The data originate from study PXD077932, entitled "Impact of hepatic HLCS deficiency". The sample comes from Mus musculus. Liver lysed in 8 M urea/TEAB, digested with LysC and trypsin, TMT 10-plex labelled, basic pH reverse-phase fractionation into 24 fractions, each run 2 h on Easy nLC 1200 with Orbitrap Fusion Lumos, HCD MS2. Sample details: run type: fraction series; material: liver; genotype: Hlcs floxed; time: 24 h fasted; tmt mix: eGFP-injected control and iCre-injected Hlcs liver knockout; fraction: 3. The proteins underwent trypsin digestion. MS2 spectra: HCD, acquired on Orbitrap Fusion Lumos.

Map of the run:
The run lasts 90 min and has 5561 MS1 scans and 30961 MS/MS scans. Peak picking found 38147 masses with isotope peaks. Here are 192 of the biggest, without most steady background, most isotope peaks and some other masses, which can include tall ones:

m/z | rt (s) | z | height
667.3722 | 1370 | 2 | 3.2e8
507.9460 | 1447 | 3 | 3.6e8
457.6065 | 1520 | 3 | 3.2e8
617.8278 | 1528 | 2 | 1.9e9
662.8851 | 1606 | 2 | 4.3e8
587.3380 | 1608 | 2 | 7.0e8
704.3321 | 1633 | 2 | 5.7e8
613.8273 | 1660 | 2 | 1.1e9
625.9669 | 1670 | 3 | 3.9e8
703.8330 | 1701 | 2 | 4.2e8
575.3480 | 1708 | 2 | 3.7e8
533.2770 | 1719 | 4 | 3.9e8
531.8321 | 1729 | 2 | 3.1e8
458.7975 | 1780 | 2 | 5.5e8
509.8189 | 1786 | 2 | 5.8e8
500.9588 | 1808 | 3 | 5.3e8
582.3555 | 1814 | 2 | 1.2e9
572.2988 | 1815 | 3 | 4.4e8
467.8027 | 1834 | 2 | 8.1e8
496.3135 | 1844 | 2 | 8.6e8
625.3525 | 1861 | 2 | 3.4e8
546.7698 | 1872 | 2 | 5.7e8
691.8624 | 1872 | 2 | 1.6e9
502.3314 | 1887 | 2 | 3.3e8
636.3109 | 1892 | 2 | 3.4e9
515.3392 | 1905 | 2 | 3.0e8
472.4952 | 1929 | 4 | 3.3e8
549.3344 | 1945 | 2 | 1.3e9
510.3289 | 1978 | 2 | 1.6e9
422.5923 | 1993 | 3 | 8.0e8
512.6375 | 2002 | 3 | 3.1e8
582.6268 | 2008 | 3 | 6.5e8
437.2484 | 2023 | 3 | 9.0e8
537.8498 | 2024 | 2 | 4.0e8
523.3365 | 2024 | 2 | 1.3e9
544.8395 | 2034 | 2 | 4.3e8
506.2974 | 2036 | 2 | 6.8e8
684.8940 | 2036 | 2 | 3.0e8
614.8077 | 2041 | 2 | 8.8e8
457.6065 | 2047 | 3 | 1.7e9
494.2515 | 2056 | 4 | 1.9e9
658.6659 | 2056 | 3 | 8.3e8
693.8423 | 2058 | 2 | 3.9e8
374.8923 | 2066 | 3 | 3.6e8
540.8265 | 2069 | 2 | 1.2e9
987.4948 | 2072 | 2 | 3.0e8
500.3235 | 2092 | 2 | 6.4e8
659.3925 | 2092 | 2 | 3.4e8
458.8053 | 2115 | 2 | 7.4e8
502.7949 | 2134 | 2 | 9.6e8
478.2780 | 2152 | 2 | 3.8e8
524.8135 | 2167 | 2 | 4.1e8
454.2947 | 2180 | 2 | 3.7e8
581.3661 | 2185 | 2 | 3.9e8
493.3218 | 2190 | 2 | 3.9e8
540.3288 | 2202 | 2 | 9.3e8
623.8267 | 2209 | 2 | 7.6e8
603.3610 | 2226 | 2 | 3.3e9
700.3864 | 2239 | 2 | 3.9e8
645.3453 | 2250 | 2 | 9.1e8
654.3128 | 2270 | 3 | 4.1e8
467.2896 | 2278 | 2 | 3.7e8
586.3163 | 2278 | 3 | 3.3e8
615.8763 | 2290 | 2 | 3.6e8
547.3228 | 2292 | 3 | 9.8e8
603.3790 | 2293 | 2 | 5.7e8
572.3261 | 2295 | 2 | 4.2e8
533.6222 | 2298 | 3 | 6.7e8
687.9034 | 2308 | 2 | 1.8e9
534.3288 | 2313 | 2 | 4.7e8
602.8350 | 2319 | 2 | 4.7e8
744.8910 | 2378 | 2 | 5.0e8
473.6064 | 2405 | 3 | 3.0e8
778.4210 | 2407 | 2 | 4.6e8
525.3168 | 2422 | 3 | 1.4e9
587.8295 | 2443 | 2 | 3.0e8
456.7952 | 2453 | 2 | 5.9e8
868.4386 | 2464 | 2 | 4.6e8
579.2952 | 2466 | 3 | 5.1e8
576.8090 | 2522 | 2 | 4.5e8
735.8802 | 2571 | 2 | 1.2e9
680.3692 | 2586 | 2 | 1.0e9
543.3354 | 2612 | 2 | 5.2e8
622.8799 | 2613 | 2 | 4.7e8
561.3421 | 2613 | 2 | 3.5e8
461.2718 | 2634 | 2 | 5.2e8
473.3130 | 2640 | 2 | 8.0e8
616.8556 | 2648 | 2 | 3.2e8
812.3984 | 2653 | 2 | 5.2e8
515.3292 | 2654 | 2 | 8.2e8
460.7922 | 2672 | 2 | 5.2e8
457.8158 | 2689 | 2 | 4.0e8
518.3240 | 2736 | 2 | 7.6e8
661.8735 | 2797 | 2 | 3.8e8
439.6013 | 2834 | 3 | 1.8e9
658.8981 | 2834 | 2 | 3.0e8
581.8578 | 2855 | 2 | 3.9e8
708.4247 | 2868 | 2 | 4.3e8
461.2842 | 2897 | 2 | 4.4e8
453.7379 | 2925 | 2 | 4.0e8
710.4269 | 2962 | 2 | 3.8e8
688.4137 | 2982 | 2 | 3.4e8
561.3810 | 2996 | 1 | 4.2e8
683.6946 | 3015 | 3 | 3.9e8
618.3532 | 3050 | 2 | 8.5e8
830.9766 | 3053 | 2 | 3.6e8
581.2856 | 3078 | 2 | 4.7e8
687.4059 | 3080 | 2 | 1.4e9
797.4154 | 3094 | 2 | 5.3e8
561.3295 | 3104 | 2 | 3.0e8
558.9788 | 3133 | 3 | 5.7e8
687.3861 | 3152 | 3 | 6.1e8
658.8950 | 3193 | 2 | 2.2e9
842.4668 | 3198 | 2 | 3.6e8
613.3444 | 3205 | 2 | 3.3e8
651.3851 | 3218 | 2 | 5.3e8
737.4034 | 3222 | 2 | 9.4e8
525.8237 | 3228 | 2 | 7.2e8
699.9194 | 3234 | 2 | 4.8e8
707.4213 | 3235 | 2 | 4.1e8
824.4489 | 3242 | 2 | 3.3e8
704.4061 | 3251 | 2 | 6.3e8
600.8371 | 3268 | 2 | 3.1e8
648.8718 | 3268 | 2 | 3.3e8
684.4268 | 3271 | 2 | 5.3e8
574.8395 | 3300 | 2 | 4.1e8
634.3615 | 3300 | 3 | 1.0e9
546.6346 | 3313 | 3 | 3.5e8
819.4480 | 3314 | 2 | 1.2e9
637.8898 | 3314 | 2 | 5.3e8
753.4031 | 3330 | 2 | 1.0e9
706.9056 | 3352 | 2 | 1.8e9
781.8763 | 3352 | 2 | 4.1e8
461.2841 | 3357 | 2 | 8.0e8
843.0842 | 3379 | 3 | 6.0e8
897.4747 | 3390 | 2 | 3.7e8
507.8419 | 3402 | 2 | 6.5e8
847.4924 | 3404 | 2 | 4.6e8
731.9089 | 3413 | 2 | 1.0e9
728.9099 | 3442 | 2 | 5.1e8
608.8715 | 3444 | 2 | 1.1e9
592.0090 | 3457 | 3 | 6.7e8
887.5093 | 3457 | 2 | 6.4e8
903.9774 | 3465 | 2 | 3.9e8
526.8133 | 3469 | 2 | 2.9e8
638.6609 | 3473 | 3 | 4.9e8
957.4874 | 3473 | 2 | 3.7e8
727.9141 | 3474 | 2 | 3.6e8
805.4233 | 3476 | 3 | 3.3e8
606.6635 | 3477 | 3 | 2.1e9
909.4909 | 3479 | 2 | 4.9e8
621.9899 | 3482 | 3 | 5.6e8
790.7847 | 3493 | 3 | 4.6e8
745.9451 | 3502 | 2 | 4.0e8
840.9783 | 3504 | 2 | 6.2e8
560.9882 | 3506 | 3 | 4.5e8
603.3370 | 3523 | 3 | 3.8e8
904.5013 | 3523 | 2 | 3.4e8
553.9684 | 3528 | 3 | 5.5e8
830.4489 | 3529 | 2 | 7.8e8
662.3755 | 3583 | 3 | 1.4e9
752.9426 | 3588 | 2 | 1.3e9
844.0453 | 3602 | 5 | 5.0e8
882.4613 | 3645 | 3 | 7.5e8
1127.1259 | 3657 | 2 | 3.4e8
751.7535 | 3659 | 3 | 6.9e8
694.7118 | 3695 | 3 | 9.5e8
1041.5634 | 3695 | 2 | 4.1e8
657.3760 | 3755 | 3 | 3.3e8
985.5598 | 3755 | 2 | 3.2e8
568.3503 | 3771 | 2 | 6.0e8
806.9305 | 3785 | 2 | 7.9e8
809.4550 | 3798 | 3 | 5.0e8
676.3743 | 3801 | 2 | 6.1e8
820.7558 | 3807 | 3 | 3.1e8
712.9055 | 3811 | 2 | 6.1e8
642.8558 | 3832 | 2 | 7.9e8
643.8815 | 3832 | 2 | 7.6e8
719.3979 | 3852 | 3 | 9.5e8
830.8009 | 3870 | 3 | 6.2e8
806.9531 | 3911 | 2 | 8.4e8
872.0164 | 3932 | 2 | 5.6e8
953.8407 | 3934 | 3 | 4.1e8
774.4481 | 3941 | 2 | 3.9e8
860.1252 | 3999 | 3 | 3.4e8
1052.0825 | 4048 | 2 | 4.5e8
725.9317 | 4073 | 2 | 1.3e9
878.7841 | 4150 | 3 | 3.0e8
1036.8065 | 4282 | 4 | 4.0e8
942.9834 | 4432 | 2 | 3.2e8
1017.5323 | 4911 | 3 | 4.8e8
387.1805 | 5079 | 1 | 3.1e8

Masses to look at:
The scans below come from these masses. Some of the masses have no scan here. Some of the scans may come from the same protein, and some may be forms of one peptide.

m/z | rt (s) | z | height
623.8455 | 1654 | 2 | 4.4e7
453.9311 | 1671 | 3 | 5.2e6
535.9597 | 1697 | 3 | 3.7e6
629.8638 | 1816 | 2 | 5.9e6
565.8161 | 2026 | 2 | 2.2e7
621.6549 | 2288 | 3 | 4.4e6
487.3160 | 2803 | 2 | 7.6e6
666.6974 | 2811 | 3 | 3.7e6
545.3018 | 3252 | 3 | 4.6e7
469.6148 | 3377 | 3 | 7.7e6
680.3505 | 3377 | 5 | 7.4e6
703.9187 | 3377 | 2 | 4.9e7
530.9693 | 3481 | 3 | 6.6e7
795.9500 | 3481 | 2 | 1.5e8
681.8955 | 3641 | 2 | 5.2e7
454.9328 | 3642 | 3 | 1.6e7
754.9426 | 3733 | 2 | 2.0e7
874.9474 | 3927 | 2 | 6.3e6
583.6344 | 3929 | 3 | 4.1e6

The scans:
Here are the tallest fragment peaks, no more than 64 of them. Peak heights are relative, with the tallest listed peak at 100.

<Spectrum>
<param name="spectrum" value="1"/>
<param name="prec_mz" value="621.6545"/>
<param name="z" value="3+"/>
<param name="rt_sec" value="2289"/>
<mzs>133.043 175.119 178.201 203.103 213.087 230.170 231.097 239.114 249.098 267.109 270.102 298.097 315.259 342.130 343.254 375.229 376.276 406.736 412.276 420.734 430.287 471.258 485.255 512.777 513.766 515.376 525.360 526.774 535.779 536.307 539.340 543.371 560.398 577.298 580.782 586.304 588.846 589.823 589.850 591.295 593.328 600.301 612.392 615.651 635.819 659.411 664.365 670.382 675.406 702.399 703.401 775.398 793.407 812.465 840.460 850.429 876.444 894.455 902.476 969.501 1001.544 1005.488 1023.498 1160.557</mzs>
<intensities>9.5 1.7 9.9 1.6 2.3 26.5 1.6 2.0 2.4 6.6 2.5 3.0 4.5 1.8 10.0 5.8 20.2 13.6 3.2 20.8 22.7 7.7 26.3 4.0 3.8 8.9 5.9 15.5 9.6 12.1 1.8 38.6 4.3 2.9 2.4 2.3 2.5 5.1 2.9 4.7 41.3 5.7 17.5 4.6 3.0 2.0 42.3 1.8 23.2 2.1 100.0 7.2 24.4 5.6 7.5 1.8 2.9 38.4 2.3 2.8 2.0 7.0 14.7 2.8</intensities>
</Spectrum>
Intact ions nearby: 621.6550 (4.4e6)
Annotated peaks:
mz,ion
376.28,y1
536.31,y2
593.33,y3
664.37,y4
793.41,y5
894.46,y6
1023.50,y7
1160.56,y8
580.78,y8^2
343.25,b1
430.29,b2
543.37,b3
703.40,b4
840.46,b5
420.73,b5^2
969.50,b6
485.26,b6^2
535.78,b7^2
600.30,b8^2
635.82,b9^2
775.40,y5-18
876.44,y6-18
1005.49,y7-18
412.28,b2-18
525.36,b3-18
526.77,b7-18^2
591.30,b8-18^2
315.26,a1
515.38,a3
675.41,a4
812.47,a5
615.65,prec-18^3
203.10,int(ET-28)
213.09,int(ET-18)
231.10,int(ET)
239.11,int(HE-28)
249.10,int(HE-18)
267.11,int(HE)
270.10,int(C(cam)H-28)
298.10,int(C(cam)H)
133.04,C(cam) immonium
230.17,cleaved tag
ID: (tmt)-ISIC(cam)HETEAGC(cam)K(tmt)
P(correct): 0.99
Close rivals: none

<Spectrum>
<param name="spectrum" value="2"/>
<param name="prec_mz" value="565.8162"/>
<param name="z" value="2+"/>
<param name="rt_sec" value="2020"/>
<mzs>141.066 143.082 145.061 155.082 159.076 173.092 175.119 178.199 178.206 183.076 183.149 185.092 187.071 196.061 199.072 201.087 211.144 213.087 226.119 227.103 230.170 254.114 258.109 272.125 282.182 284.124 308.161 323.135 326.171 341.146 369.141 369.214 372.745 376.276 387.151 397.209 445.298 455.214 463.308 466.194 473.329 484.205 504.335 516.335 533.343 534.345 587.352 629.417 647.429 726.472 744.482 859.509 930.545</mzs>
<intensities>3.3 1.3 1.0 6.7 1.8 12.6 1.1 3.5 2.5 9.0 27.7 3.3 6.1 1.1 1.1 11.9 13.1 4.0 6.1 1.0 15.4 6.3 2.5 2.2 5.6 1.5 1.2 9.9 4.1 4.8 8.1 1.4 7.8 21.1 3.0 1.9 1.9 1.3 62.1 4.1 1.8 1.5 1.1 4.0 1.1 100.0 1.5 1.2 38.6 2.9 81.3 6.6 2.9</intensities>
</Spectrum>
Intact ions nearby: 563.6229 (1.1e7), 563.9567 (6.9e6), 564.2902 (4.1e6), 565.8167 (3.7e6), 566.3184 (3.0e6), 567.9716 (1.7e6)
Annotated peaks:
mz,ion
376.28,y1
463.31,y2
534.35,y3
445.30,y2-18
516.34,y3-18
230.17,cleaved tag
ID: (ac)-LPSQEASK(tmt)
P(correct): 0.25
Close rivals: something unlisted (0.75)

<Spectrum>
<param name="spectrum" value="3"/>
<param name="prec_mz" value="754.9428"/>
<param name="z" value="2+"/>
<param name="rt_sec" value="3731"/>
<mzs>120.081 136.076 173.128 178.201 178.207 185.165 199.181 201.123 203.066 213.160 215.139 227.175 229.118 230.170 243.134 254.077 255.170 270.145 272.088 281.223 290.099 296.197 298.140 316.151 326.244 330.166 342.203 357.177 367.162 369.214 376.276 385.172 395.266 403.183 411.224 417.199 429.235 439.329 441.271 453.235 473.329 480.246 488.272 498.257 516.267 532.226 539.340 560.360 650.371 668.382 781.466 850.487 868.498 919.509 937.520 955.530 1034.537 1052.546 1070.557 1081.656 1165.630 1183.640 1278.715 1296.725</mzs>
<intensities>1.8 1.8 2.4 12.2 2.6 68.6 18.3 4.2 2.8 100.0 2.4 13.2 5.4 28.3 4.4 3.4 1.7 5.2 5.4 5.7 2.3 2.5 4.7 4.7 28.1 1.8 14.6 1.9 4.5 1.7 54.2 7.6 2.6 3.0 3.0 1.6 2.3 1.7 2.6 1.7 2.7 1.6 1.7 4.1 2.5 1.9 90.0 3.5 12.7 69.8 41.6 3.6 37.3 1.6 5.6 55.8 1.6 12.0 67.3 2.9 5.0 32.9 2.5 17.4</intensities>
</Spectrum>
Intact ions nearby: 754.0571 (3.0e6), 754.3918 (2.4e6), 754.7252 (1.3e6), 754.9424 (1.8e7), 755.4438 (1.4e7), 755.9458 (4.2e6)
Annotated peaks:
mz,ion
376.28,y1
539.34,y2
668.38,y3
781.47,y4
868.50,y5
955.53,y6
1070.56,y7
1183.64,y8
1296.73,y9
213.16,b2
326.24,b3
439.33,b4
650.37,y3-18
850.49,y5-18
937.52,y6-18
1052.55,y7-18
1165.63,y8-18
1278.72,y9-18
185.17,a2
173.13,int(SL-28)
199.18,int(LL-28)
201.12,int(SL)
203.07,int(DS)
215.14,int(LE-28)
227.18,int(LL)
229.12,int(LD)
243.13,int(LE)
272.09,int(DSS-18)
290.10,int(DSS)
298.14,int(LDS-18)
316.15,int(LDS)
330.17,int(SLE)
342.20,int(LLD)
403.18,int(LDSS)
417.20,int(SSLE)
429.24,int(LLDS)
441.27,int(VLLD)
136.08,Y immonium
230.17,cleaved tag
ID: IVLLDSSLEYK(tmt)
P(correct): 0.99
Close rivals: none

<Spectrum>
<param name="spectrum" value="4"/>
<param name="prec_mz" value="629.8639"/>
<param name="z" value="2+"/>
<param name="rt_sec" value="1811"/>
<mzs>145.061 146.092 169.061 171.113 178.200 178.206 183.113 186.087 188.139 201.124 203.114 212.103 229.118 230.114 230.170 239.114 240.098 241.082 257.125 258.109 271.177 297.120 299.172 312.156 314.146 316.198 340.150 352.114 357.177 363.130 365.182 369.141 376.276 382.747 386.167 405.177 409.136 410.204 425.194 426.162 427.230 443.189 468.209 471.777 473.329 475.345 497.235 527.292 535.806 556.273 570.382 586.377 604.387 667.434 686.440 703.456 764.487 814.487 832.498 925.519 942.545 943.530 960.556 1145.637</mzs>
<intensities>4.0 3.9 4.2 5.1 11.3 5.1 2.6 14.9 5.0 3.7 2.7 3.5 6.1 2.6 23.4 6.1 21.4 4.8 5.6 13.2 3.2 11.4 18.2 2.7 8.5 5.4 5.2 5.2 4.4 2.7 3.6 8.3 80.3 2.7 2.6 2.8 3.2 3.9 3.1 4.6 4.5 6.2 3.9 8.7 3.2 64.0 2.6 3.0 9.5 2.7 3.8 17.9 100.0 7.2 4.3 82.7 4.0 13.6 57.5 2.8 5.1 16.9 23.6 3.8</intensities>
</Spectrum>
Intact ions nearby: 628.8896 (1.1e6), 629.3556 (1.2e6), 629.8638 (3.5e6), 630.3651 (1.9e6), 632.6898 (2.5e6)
Annotated peaks:
mz,ion
376.28,y1
475.35,y2
604.39,y3
703.46,y4
832.50,y5
960.56,y6
1145.64,y8
171.11,b2
299.17,b3
427.23,b4
556.27,b5
586.38,y3-18
814.49,y5-18
942.55,y6-18
943.53,y6-17
471.78,y6-18^2
535.81,y7-18^2
410.20,b4-17
271.18,a3
186.09,int(GQ)
201.12,int(EV-28)
229.12,int(EV)
230.11,int(QE-28)
240.10,int(QE-18)
257.13,int(QQ)
258.11,int(QE)
314.15,int(GQQ)
357.18,int(QEV)
386.17,int(QQE)
443.19,int(GQQE)
230.17,cleaved tag
ID: IGQQEVEVK(tmt)
P(correct): 0.99
Close rivals: none

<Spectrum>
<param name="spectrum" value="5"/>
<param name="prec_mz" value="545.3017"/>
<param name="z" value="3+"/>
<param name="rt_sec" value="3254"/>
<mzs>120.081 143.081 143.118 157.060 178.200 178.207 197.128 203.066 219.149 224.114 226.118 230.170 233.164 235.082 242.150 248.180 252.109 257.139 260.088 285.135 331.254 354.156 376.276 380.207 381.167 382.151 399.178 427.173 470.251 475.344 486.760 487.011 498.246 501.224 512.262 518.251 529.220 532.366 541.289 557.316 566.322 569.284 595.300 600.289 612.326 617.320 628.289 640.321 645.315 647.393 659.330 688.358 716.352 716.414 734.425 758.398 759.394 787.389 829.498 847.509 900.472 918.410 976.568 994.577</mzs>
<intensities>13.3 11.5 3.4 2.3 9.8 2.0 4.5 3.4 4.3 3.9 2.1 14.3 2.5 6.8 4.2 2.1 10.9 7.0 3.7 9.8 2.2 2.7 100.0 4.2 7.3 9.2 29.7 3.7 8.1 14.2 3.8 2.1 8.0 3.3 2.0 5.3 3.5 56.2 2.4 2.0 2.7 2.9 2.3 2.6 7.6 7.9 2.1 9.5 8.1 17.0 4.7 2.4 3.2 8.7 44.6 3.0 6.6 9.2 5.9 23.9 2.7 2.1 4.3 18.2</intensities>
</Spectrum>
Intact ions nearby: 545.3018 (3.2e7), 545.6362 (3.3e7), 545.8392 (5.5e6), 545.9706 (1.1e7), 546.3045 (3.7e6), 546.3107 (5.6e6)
Annotated peaks:
mz,ion
376.28,y1
475.34,y2
532.37,y3
647.39,y4
734.43,y5
847.51,y6
994.58,y7
566.32,y8^2
143.08,b2
242.15,b3
640.32,b6
787.39,b7
900.47,b8
716.41,y5-18
829.50,y6-18
976.57,y7-18
557.32,y8-18^2
688.36,y10-17^2
612.33,a6
759.39,a7
203.07,int(SD)
224.11,int(NH-28)
252.11,int(NH)
257.14,int(HF-28)
260.09,int(SDG)
285.14,int(HF)
399.18,int(FNH)
498.25,int(VFNH)
512.26,int(NHFI)
120.08,F immonium
230.17,cleaved tag
ID: AAVFNHFISDGVK(tmt)
P(correct): 0.99
Close rivals: none

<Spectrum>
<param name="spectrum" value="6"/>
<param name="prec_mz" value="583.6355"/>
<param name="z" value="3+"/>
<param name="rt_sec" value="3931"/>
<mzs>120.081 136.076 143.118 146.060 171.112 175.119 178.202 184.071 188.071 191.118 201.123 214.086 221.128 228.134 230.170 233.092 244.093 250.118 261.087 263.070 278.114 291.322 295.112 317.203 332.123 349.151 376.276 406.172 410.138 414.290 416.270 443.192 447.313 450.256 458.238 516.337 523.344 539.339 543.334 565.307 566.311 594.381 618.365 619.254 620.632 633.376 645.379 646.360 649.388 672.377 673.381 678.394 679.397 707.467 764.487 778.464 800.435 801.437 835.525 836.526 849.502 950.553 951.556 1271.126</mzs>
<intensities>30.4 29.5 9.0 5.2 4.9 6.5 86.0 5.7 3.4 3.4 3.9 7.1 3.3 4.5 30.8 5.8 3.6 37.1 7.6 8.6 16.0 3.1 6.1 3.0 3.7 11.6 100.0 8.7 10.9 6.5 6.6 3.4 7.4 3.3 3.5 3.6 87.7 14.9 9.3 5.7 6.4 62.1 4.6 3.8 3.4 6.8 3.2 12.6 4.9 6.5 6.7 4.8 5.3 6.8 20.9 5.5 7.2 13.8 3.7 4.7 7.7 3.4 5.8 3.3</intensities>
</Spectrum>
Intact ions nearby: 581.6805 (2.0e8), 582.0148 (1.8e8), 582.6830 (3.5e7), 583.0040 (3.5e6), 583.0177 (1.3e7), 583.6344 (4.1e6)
Annotated peaks:
mz,ion
376.28,y1
523.34,y2
594.38,y3
707.47,y4
764.49,y5
835.53,y6
950.55,y7
278.11,b2
349.15,b3
406.17,b4
261.09,b2-17
332.12,b3-17
250.12,a2
143.12,int(GL-28)
171.11,int(GL)
228.13,int(AGV)
244.09,int(DAG)
263.07,int(M(ox)D)
295.11,int(FM(ox))
410.14,int(FM(ox)D)
120.08,F immonium
136.08,Y immonium
230.17,cleaved tag
ID: NYAGVFM(ox)DAGLAFK(tmt)
P(correct): 0.99
Close rivals: none

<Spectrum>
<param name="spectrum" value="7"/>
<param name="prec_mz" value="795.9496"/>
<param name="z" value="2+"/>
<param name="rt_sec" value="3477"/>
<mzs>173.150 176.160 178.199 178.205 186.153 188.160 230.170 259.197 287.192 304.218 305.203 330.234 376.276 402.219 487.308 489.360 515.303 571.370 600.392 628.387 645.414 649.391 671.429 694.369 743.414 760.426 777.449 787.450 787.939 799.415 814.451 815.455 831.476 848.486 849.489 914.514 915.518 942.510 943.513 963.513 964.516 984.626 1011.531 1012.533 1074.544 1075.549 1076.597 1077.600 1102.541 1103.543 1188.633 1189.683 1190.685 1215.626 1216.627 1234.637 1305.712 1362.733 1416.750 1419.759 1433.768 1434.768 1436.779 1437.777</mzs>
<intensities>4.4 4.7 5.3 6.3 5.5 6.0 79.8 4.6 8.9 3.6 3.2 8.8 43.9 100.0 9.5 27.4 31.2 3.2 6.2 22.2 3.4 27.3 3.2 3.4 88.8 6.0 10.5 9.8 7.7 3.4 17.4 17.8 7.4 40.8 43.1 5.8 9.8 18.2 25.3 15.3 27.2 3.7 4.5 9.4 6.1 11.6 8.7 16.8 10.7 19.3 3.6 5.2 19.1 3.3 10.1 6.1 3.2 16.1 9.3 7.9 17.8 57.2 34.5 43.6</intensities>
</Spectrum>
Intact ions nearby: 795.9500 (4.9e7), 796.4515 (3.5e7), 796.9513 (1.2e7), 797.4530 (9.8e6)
Annotated peaks:
mz,ion
376.28,y1
489.36,y2
649.39,y3
777.45,y4
848.49,y5
963.51,y6
1076.60,y7
1189.68,y8
287.19,b1
402.22,b2
515.30,b3
628.39,b4
743.41,b5
814.45,b6
942.51,b7
1102.54,b8
1215.63,b9
760.43,y4-17
259.20,a1
487.31,a3
600.39,a4
914.51,a7
1074.54,a8
230.17,cleaved tag
815.46,b6 13C
849.49,y5 13C
ID: (tmt)-GDILDAQC(cam)LK(tmt)
P(correct): 0.99
Close rivals: none

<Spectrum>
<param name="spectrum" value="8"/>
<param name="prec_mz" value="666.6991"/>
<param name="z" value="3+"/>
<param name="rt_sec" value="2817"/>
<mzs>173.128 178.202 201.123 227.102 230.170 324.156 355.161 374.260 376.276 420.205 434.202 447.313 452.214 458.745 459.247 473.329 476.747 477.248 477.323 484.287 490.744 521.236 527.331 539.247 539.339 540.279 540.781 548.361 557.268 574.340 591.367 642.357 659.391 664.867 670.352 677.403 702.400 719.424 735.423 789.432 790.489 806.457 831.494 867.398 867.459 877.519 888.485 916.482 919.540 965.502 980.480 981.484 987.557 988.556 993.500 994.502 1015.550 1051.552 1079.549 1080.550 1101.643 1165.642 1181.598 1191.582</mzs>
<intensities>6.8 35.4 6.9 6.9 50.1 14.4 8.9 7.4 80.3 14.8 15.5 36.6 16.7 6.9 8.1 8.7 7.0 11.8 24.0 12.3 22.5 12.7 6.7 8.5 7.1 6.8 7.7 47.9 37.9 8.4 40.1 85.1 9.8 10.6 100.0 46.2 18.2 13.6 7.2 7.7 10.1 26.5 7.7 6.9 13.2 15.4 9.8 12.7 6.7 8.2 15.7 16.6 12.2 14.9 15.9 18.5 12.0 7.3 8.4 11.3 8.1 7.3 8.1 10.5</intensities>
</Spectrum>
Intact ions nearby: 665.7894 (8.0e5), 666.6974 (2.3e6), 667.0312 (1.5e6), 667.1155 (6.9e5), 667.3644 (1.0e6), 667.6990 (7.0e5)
Annotated peaks:
mz,ion
376.28,y1
477.32,y2
591.37,y3
719.42,y4
806.46,y5
919.54,y6
867.40,b7
434.20,b7^2
980.48,b8
490.74,b8^2
1079.55,b9
540.28,b9^2
574.34,y3-17
702.40,y4-17
789.43,y5-17
916.48,b8-64
1015.55,b9-64
1051.55,a9
230.17,cleaved tag
540.78,b9^2 13C
981.48,b8 13C
1080.55,b9 13C
ID: (ac)-M(ox)MGHRPVLVLSQNTK(tmt)
P(correct): 0.55
Close rivals: (ac)-MM(ox)GHRPVLVLSQNTK(tmt) (0.40)
These differ only in where the modification sits.

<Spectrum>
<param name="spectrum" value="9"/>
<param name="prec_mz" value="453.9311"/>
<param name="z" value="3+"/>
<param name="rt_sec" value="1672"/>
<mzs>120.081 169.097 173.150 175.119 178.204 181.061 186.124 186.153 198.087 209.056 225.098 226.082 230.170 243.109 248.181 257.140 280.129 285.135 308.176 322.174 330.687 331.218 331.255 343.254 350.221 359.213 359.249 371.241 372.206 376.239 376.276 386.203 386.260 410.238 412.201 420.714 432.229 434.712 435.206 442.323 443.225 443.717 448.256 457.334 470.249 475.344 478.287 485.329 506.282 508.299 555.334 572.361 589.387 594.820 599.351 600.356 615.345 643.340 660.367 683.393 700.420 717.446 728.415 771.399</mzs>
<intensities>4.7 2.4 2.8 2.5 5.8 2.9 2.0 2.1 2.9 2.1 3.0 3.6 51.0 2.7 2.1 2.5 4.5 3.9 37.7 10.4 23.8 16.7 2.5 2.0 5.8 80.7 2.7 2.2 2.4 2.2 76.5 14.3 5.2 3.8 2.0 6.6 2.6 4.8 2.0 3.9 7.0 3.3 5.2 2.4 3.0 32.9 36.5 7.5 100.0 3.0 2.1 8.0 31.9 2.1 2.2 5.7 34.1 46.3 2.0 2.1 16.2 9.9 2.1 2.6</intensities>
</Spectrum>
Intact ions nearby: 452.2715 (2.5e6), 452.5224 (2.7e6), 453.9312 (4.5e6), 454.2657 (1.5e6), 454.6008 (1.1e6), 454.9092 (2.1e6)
Annotated peaks:
mz,ion
376.28,y1
475.34,y2
589.39,y3
717.45,y4
359.21,b1
506.28,b2
643.34,b3
322.17,b3^2
771.40,b4
386.20,b4^2
443.23,b5^2
359.25,y1-17
457.33,y2-18
572.36,y3-17
700.42,y4-17
434.71,b5-17^2
331.22,a1
478.29,a2
615.35,a3
448.26,prec-17^3
243.11,int(QN)
257.14,int(FH-28)
285.14,int(FH)
120.08,F immonium
230.17,cleaved tag
ID: (tmt)-EFHQNVK(tmt)
P(correct): 0.99
Close rivals: none

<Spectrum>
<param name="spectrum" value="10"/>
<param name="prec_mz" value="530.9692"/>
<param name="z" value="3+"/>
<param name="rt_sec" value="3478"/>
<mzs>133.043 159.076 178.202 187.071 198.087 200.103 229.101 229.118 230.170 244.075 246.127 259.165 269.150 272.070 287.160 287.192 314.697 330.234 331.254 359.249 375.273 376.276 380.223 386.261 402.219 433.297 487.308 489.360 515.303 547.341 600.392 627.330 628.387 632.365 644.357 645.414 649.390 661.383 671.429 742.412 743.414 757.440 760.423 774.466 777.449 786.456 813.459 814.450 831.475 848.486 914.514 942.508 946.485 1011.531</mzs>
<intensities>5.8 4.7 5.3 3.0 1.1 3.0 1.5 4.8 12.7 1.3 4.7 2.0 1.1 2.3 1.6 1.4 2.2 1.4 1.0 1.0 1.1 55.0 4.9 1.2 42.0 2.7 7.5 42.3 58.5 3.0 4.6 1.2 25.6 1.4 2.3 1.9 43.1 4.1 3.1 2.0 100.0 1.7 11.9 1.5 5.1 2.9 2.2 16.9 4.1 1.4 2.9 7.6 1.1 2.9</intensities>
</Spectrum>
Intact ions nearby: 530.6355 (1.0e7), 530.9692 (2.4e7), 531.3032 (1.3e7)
Same neutral mass as scan 7, in a different charge state and at about the same time. Recurring here: scan 7's b5, b6, b7, y1, y2, y3, y4 and y5.
Annotated peaks:
mz,ion
376.28,y1
489.36,y2
649.39,y3
777.45,y4
848.49,y5
287.19,b1
402.22,b2
515.30,b3
628.39,b4
743.41,b5
814.45,b6
942.51,b7
359.25,y1-17
632.37,y3-17
760.42,y4-17
946.49,y6-17
487.31,a3
600.39,a4
786.46,a6
914.51,a7
159.08,int(DA-28)
187.07,int(DA)
200.10,int(AQ)
229.12,int(DI)
133.04,C(cam) immonium
230.17,cleaved tag
ID: (tmt)-GDILDAQC(cam)LK(tmt)
P(correct): 0.99
Close rivals: none

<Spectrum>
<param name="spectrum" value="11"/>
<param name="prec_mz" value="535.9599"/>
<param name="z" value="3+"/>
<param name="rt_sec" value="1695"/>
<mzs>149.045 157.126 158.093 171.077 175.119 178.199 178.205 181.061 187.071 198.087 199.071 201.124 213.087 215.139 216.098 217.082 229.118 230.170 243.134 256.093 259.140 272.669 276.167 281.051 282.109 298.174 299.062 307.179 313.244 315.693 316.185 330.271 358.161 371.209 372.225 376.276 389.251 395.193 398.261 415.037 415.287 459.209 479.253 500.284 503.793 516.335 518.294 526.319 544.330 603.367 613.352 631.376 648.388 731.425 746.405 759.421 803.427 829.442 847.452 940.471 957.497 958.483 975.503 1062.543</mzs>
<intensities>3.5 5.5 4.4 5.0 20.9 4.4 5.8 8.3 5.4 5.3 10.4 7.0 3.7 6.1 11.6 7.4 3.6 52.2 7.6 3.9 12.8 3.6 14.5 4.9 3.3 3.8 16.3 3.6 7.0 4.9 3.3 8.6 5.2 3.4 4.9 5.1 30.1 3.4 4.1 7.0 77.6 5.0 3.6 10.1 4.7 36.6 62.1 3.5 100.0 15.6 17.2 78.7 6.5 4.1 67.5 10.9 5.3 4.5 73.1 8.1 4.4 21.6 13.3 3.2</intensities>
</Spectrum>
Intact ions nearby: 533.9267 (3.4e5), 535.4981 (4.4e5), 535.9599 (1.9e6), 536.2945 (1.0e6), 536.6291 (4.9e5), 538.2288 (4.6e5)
Annotated peaks:
mz,ion
175.12,y1
276.17,y2
389.25,y3
518.29,y4
631.38,y5
746.41,y6
847.45,y7
1062.54,y9
415.29,b2
544.33,b3
272.67,b3^2
316.19,b4^2
759.42,b5
975.50,b7
158.09,y1-17
259.14,y2-17
372.23,y3-17
500.28,y4-18
829.44,y7-18
398.26,b2-17
526.32,b3-18
613.35,b4-18
307.18,b4-18^2
371.21,b5-18^2
330.27,a1
516.34,a3
731.43,a5
187.07,int(GE)
198.09,int(SQ-18)
199.07,int(ES-18)
201.12,int(DI-28)
215.14,int(IT)
216.10,int(SQ)
217.08,int(ES)
229.12,int(DI)
243.13,int(IE)
358.16,int(DIE)
459.21,int(TDIE)
230.17,cleaved tag
ID: K(tmt)GESQTDIEITR
P(correct): 0.95
Close rivals: (tmt)-KGESQTDIEITR (0.05)
These differ only in where the modification sits.

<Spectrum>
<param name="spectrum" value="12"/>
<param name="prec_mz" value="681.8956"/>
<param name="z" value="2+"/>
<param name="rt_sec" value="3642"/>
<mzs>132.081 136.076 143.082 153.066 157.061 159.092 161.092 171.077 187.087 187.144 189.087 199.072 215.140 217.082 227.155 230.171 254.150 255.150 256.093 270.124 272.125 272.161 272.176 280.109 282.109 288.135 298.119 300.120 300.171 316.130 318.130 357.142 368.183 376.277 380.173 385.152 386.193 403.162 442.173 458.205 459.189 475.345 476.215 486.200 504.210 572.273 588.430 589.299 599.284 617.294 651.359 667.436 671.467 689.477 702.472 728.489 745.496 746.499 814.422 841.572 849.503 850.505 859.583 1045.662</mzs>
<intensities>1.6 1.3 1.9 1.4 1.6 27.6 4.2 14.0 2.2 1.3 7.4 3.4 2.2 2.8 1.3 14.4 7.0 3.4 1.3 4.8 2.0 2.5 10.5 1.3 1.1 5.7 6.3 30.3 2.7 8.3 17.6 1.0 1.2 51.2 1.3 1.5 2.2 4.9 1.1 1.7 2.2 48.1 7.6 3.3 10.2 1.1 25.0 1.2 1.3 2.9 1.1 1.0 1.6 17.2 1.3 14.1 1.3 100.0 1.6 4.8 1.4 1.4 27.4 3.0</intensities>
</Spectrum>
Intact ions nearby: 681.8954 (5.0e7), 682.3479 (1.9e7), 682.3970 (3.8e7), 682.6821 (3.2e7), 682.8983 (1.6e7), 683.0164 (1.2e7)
Annotated peaks:
mz,ion
376.28,y1
475.35,y2
588.43,y3
689.48,y4
746.50,y5
859.58,y6
1045.66,y7
189.09,b2
318.13,b3
504.21,b4
617.29,b5
671.47,y4-18
728.49,y5-18
841.57,y6-18
171.08,b2-18
300.12,b3-18
486.20,b4-18
599.28,b5-18
161.09,a2
476.22,a4
589.30,a5
187.14,int(TL-28)
199.07,int(SE-18)
215.14,int(TL)
217.08,int(SE)
254.15,int(IGT-18)
272.16,int(IGT)
272.18,int(WI-28)
288.14,int(EW-28)
298.12,int(EW-18)
300.17,int(WI)
316.13,int(EW)
385.15,int(SEW-18)
403.16,int(SEW)
159.09,W immonium
230.17,cleaved tag
ID: TSEWIGTLVK(tmt)
P(correct): 0.99
Close rivals: none

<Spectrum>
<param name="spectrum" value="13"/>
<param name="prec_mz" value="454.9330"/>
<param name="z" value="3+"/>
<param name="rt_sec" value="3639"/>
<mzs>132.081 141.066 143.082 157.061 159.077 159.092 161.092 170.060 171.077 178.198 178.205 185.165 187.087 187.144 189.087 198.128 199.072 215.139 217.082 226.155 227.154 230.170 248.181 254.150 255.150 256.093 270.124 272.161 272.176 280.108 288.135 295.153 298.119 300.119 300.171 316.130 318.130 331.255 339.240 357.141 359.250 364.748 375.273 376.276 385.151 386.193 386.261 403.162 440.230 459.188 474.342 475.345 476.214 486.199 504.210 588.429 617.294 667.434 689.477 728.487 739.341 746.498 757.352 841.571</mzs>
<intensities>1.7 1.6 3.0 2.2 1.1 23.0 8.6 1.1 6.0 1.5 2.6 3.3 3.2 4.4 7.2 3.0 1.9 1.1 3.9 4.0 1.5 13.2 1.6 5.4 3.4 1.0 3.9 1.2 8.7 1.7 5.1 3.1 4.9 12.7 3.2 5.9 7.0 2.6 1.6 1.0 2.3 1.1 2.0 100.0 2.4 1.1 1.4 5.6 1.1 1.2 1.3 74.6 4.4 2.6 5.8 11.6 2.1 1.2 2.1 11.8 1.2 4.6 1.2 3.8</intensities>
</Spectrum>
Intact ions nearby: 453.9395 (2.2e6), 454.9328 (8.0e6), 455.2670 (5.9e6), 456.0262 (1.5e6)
The same neutral mass as scan 12, at another charge and at about the same time. The peaks in common include that scan's b3, b4, b5, y1, y2, y3, y4 and y5.
Annotated peaks:
mz,ion
376.28,y1
475.35,y2
588.43,y3
689.48,y4
746.50,y5
189.09,b2
318.13,b3
504.21,b4
617.29,b5
359.25,y1-17
728.49,y5-18
364.75,y5-18^2
841.57,y6-18
171.08,b2-18
300.12,b3-18
486.20,b4-18
757.35,b7-18
161.09,a2
476.21,a4
141.07,int(GT-18)
159.08,int(GT)
187.14,int(TL-28)
199.07,int(SE-18)
215.14,int(TL)
217.08,int(SE)
254.15,int(IGT-18)
272.16,int(IGT)
272.18,int(WI-28)
288.14,int(EW-28)
298.12,int(EW-18)
300.17,int(WI)
316.13,int(EW)
385.15,int(SEW-18)
403.16,int(SEW)
159.09,W immonium
230.17,cleaved tag
ID: TSEWIGTLVK(tmt)
P(correct): 0.99
Close rivals: none

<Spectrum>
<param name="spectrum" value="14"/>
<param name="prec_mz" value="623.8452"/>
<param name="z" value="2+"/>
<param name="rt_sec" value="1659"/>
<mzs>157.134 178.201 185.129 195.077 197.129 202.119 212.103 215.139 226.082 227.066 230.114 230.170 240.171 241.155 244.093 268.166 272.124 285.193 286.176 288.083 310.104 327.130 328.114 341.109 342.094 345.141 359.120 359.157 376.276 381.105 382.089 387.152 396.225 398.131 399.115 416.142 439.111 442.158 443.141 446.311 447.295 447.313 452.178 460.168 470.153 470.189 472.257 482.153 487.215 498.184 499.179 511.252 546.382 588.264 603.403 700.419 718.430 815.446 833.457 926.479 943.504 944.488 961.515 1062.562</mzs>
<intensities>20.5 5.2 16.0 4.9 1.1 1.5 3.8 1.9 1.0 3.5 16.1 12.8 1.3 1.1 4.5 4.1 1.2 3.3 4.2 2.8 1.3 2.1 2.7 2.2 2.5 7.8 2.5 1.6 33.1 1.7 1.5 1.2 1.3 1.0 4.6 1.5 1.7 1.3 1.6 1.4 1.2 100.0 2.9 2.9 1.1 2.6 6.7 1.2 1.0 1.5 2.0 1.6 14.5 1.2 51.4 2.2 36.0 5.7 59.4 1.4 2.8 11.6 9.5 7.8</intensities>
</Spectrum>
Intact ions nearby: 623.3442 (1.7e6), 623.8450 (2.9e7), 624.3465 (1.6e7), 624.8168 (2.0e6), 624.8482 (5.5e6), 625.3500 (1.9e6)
Annotated peaks:
mz,ion
376.28,y1
447.31,y2
546.38,y3
603.40,y4
718.43,y5
833.46,y6
961.52,y7
1062.56,y8
185.13,b2
286.18,b3
700.42,y5-18
815.45,y6-18
943.50,y7-18
944.49,y7-17
472.26,y7-18^2
268.17,b3-18
396.23,b4-18
511.25,b5-18
157.13,a2
197.13,int(LT-18)
202.12,int(TQ-28)
212.10,int(TQ-18)
215.14,int(LT)
230.11,int(TQ)
244.09,int(QD)
272.12,int(DGV)
288.08,int(DDG)
327.13,int(TQD-18)
345.14,int(TQD)
359.12,int(QDD)
387.15,int(DDGV)
416.14,int(QDDG)
460.17,int(TQDD)
230.17,cleaved tag
ID: ALTQDDGVAK(tmt)
P(correct): 0.99
Close rivals: none

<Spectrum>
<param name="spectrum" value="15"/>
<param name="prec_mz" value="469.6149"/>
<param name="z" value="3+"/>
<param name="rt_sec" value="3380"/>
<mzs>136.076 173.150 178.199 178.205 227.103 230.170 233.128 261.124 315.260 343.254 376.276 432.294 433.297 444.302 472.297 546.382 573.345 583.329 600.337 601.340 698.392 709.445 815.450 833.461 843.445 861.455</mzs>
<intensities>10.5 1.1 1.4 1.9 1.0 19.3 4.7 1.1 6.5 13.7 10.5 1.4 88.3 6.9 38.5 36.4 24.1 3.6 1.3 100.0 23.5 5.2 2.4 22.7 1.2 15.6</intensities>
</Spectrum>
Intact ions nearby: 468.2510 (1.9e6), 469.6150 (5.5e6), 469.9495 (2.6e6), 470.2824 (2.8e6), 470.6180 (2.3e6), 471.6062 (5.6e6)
Annotated peaks:
mz,ion
376.28,y1
433.30,y2
546.38,y3
709.45,y4
343.25,b1
472.30,b2
601.34,b3
698.39,b4
861.46,b5
583.33,b3-18
843.45,b5-18
315.26,a1
444.30,a2
573.35,a3
833.46,a5
227.10,int(EP)
233.13,int(PY-28)
261.12,int(PY)
136.08,Y immonium
230.17,cleaved tag
ID: (tmt)-LEEPYLGK(tmt)
P(correct): 0.99
Close rivals: none

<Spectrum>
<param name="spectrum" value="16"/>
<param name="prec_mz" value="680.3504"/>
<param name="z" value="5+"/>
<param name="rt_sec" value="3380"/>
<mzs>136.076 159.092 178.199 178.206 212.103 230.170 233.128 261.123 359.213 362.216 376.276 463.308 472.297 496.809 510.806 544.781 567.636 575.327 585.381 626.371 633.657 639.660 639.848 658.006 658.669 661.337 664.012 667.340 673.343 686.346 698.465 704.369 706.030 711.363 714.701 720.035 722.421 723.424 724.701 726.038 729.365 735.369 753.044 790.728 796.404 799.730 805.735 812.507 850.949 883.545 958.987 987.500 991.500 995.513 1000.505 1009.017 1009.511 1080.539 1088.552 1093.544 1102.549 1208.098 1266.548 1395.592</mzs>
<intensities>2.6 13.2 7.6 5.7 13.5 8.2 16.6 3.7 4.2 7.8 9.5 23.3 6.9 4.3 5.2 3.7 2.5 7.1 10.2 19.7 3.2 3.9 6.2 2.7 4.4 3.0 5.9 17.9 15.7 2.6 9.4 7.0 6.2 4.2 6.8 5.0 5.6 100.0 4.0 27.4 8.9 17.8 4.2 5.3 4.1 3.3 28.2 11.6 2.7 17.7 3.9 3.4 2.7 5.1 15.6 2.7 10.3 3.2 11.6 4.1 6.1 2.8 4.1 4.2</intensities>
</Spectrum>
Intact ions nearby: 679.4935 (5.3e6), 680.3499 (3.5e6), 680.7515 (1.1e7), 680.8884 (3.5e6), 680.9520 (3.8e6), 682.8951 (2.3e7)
Annotated peaks:
mz,ion
376.28,y1
463.31,y2
626.37,y3
723.42,y4
362.22,y4^2
359.21,b1
472.30,b2
585.38,b3
698.47,b4
812.51,b5
883.55,b6
510.81,b7^2
575.33,b8^2
639.85,b9^2
704.37,b10^2
850.95,b12^2
567.64,b12^3
958.99,b14^2
639.66,b14^3
1009.51,b15^2
673.34,b15^3
1102.55,b16^2
735.37,b16^3
1208.10,b18^2
805.74,b18^3
1000.51,b15-18^2
1093.54,b16-18^2
212.10,int(PN)
233.13,int(PY-28)
261.12,int(PY)
136.08,Y immonium
159.09,W immonium
230.17,cleaved tag
ID: (tmt)-EIILNAHEEEHRESTWPNPYPYSK(tmt)
P(correct): 0.99
Close rivals: none

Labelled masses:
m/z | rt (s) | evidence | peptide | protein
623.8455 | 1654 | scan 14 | ALTQDDGVAK(tmt) | C3
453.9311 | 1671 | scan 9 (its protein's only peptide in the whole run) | (tmt)-EFHQNVK(tmt) | Chordc1 (rests on one peptide)
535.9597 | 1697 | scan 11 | K(tmt)GESQTDIEITR (site uncertain) | Cct3
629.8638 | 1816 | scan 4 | IGQQEVEVK(tmt) | C3
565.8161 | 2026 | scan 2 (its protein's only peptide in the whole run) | (ac)-LPSQEASK(tmt) (only a guess) | Lhfpl4, if the peptide is right (rests on one peptide)
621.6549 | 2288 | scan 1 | (tmt)-ISIC(cam)HETEAGC(cam)K(tmt) | Mug2
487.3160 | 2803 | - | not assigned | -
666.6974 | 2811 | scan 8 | (ac)-M(ox)MGHRPVLVLSQNTK(tmt) (site uncertain) | Cct3
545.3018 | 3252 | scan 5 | AAVFNHFISDGVK(tmt) | C3
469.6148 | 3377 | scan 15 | (tmt)-LEEPYLGK(tmt) | C3
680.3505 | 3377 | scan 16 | (tmt)-EIILNAHEEEHRESTWPNPYPYSK(tmt) | Hsd3b5
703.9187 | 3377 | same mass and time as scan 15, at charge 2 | (tmt)-LEEPYLGK(tmt) | C3
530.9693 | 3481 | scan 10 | (tmt)-GDILDAQC(cam)LK(tmt) | Hsd3b5 (or a close relative)
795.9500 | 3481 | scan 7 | (tmt)-GDILDAQC(cam)LK(tmt) | Hsd3b5 (or a close relative)
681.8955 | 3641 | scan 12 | TSEWIGTLVK(tmt) | Hsd3b5
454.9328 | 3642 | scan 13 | TSEWIGTLVK(tmt) | Hsd3b5
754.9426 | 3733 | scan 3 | IVLLDSSLEYK(tmt) | Cct3
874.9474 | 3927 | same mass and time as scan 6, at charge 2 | NYAGVFM(ox)DAGLAFK(tmt) | C3
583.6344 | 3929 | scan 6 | NYAGVFM(ox)DAGLAFK(tmt) | C3

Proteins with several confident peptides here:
- Scans 3, 8 and 11: 3 peptides of T-complex protein 1 subunit gamma (Cct3, P80318). These scans cover residues 1-15 and 238-260 of its 545 residues.
- Scans 4, 5, 6, 14 and 15: 5 peptides of Complement C3 (C3, P01027). These scans cover residues 399-408, 633-646, 905-926 and 1202-1209 of its 1663 residues.
- Scans 7, 10, 12, 13 and 16: 3 peptides of NADPH-dependent 3-keto-steroid reductase Hsd3b5 (Hsd3b5, Q61694). These scans cover residues 61-70, 136-159 and 353-362 of its 373 residues. 1 of the peptides could also come from a close relative.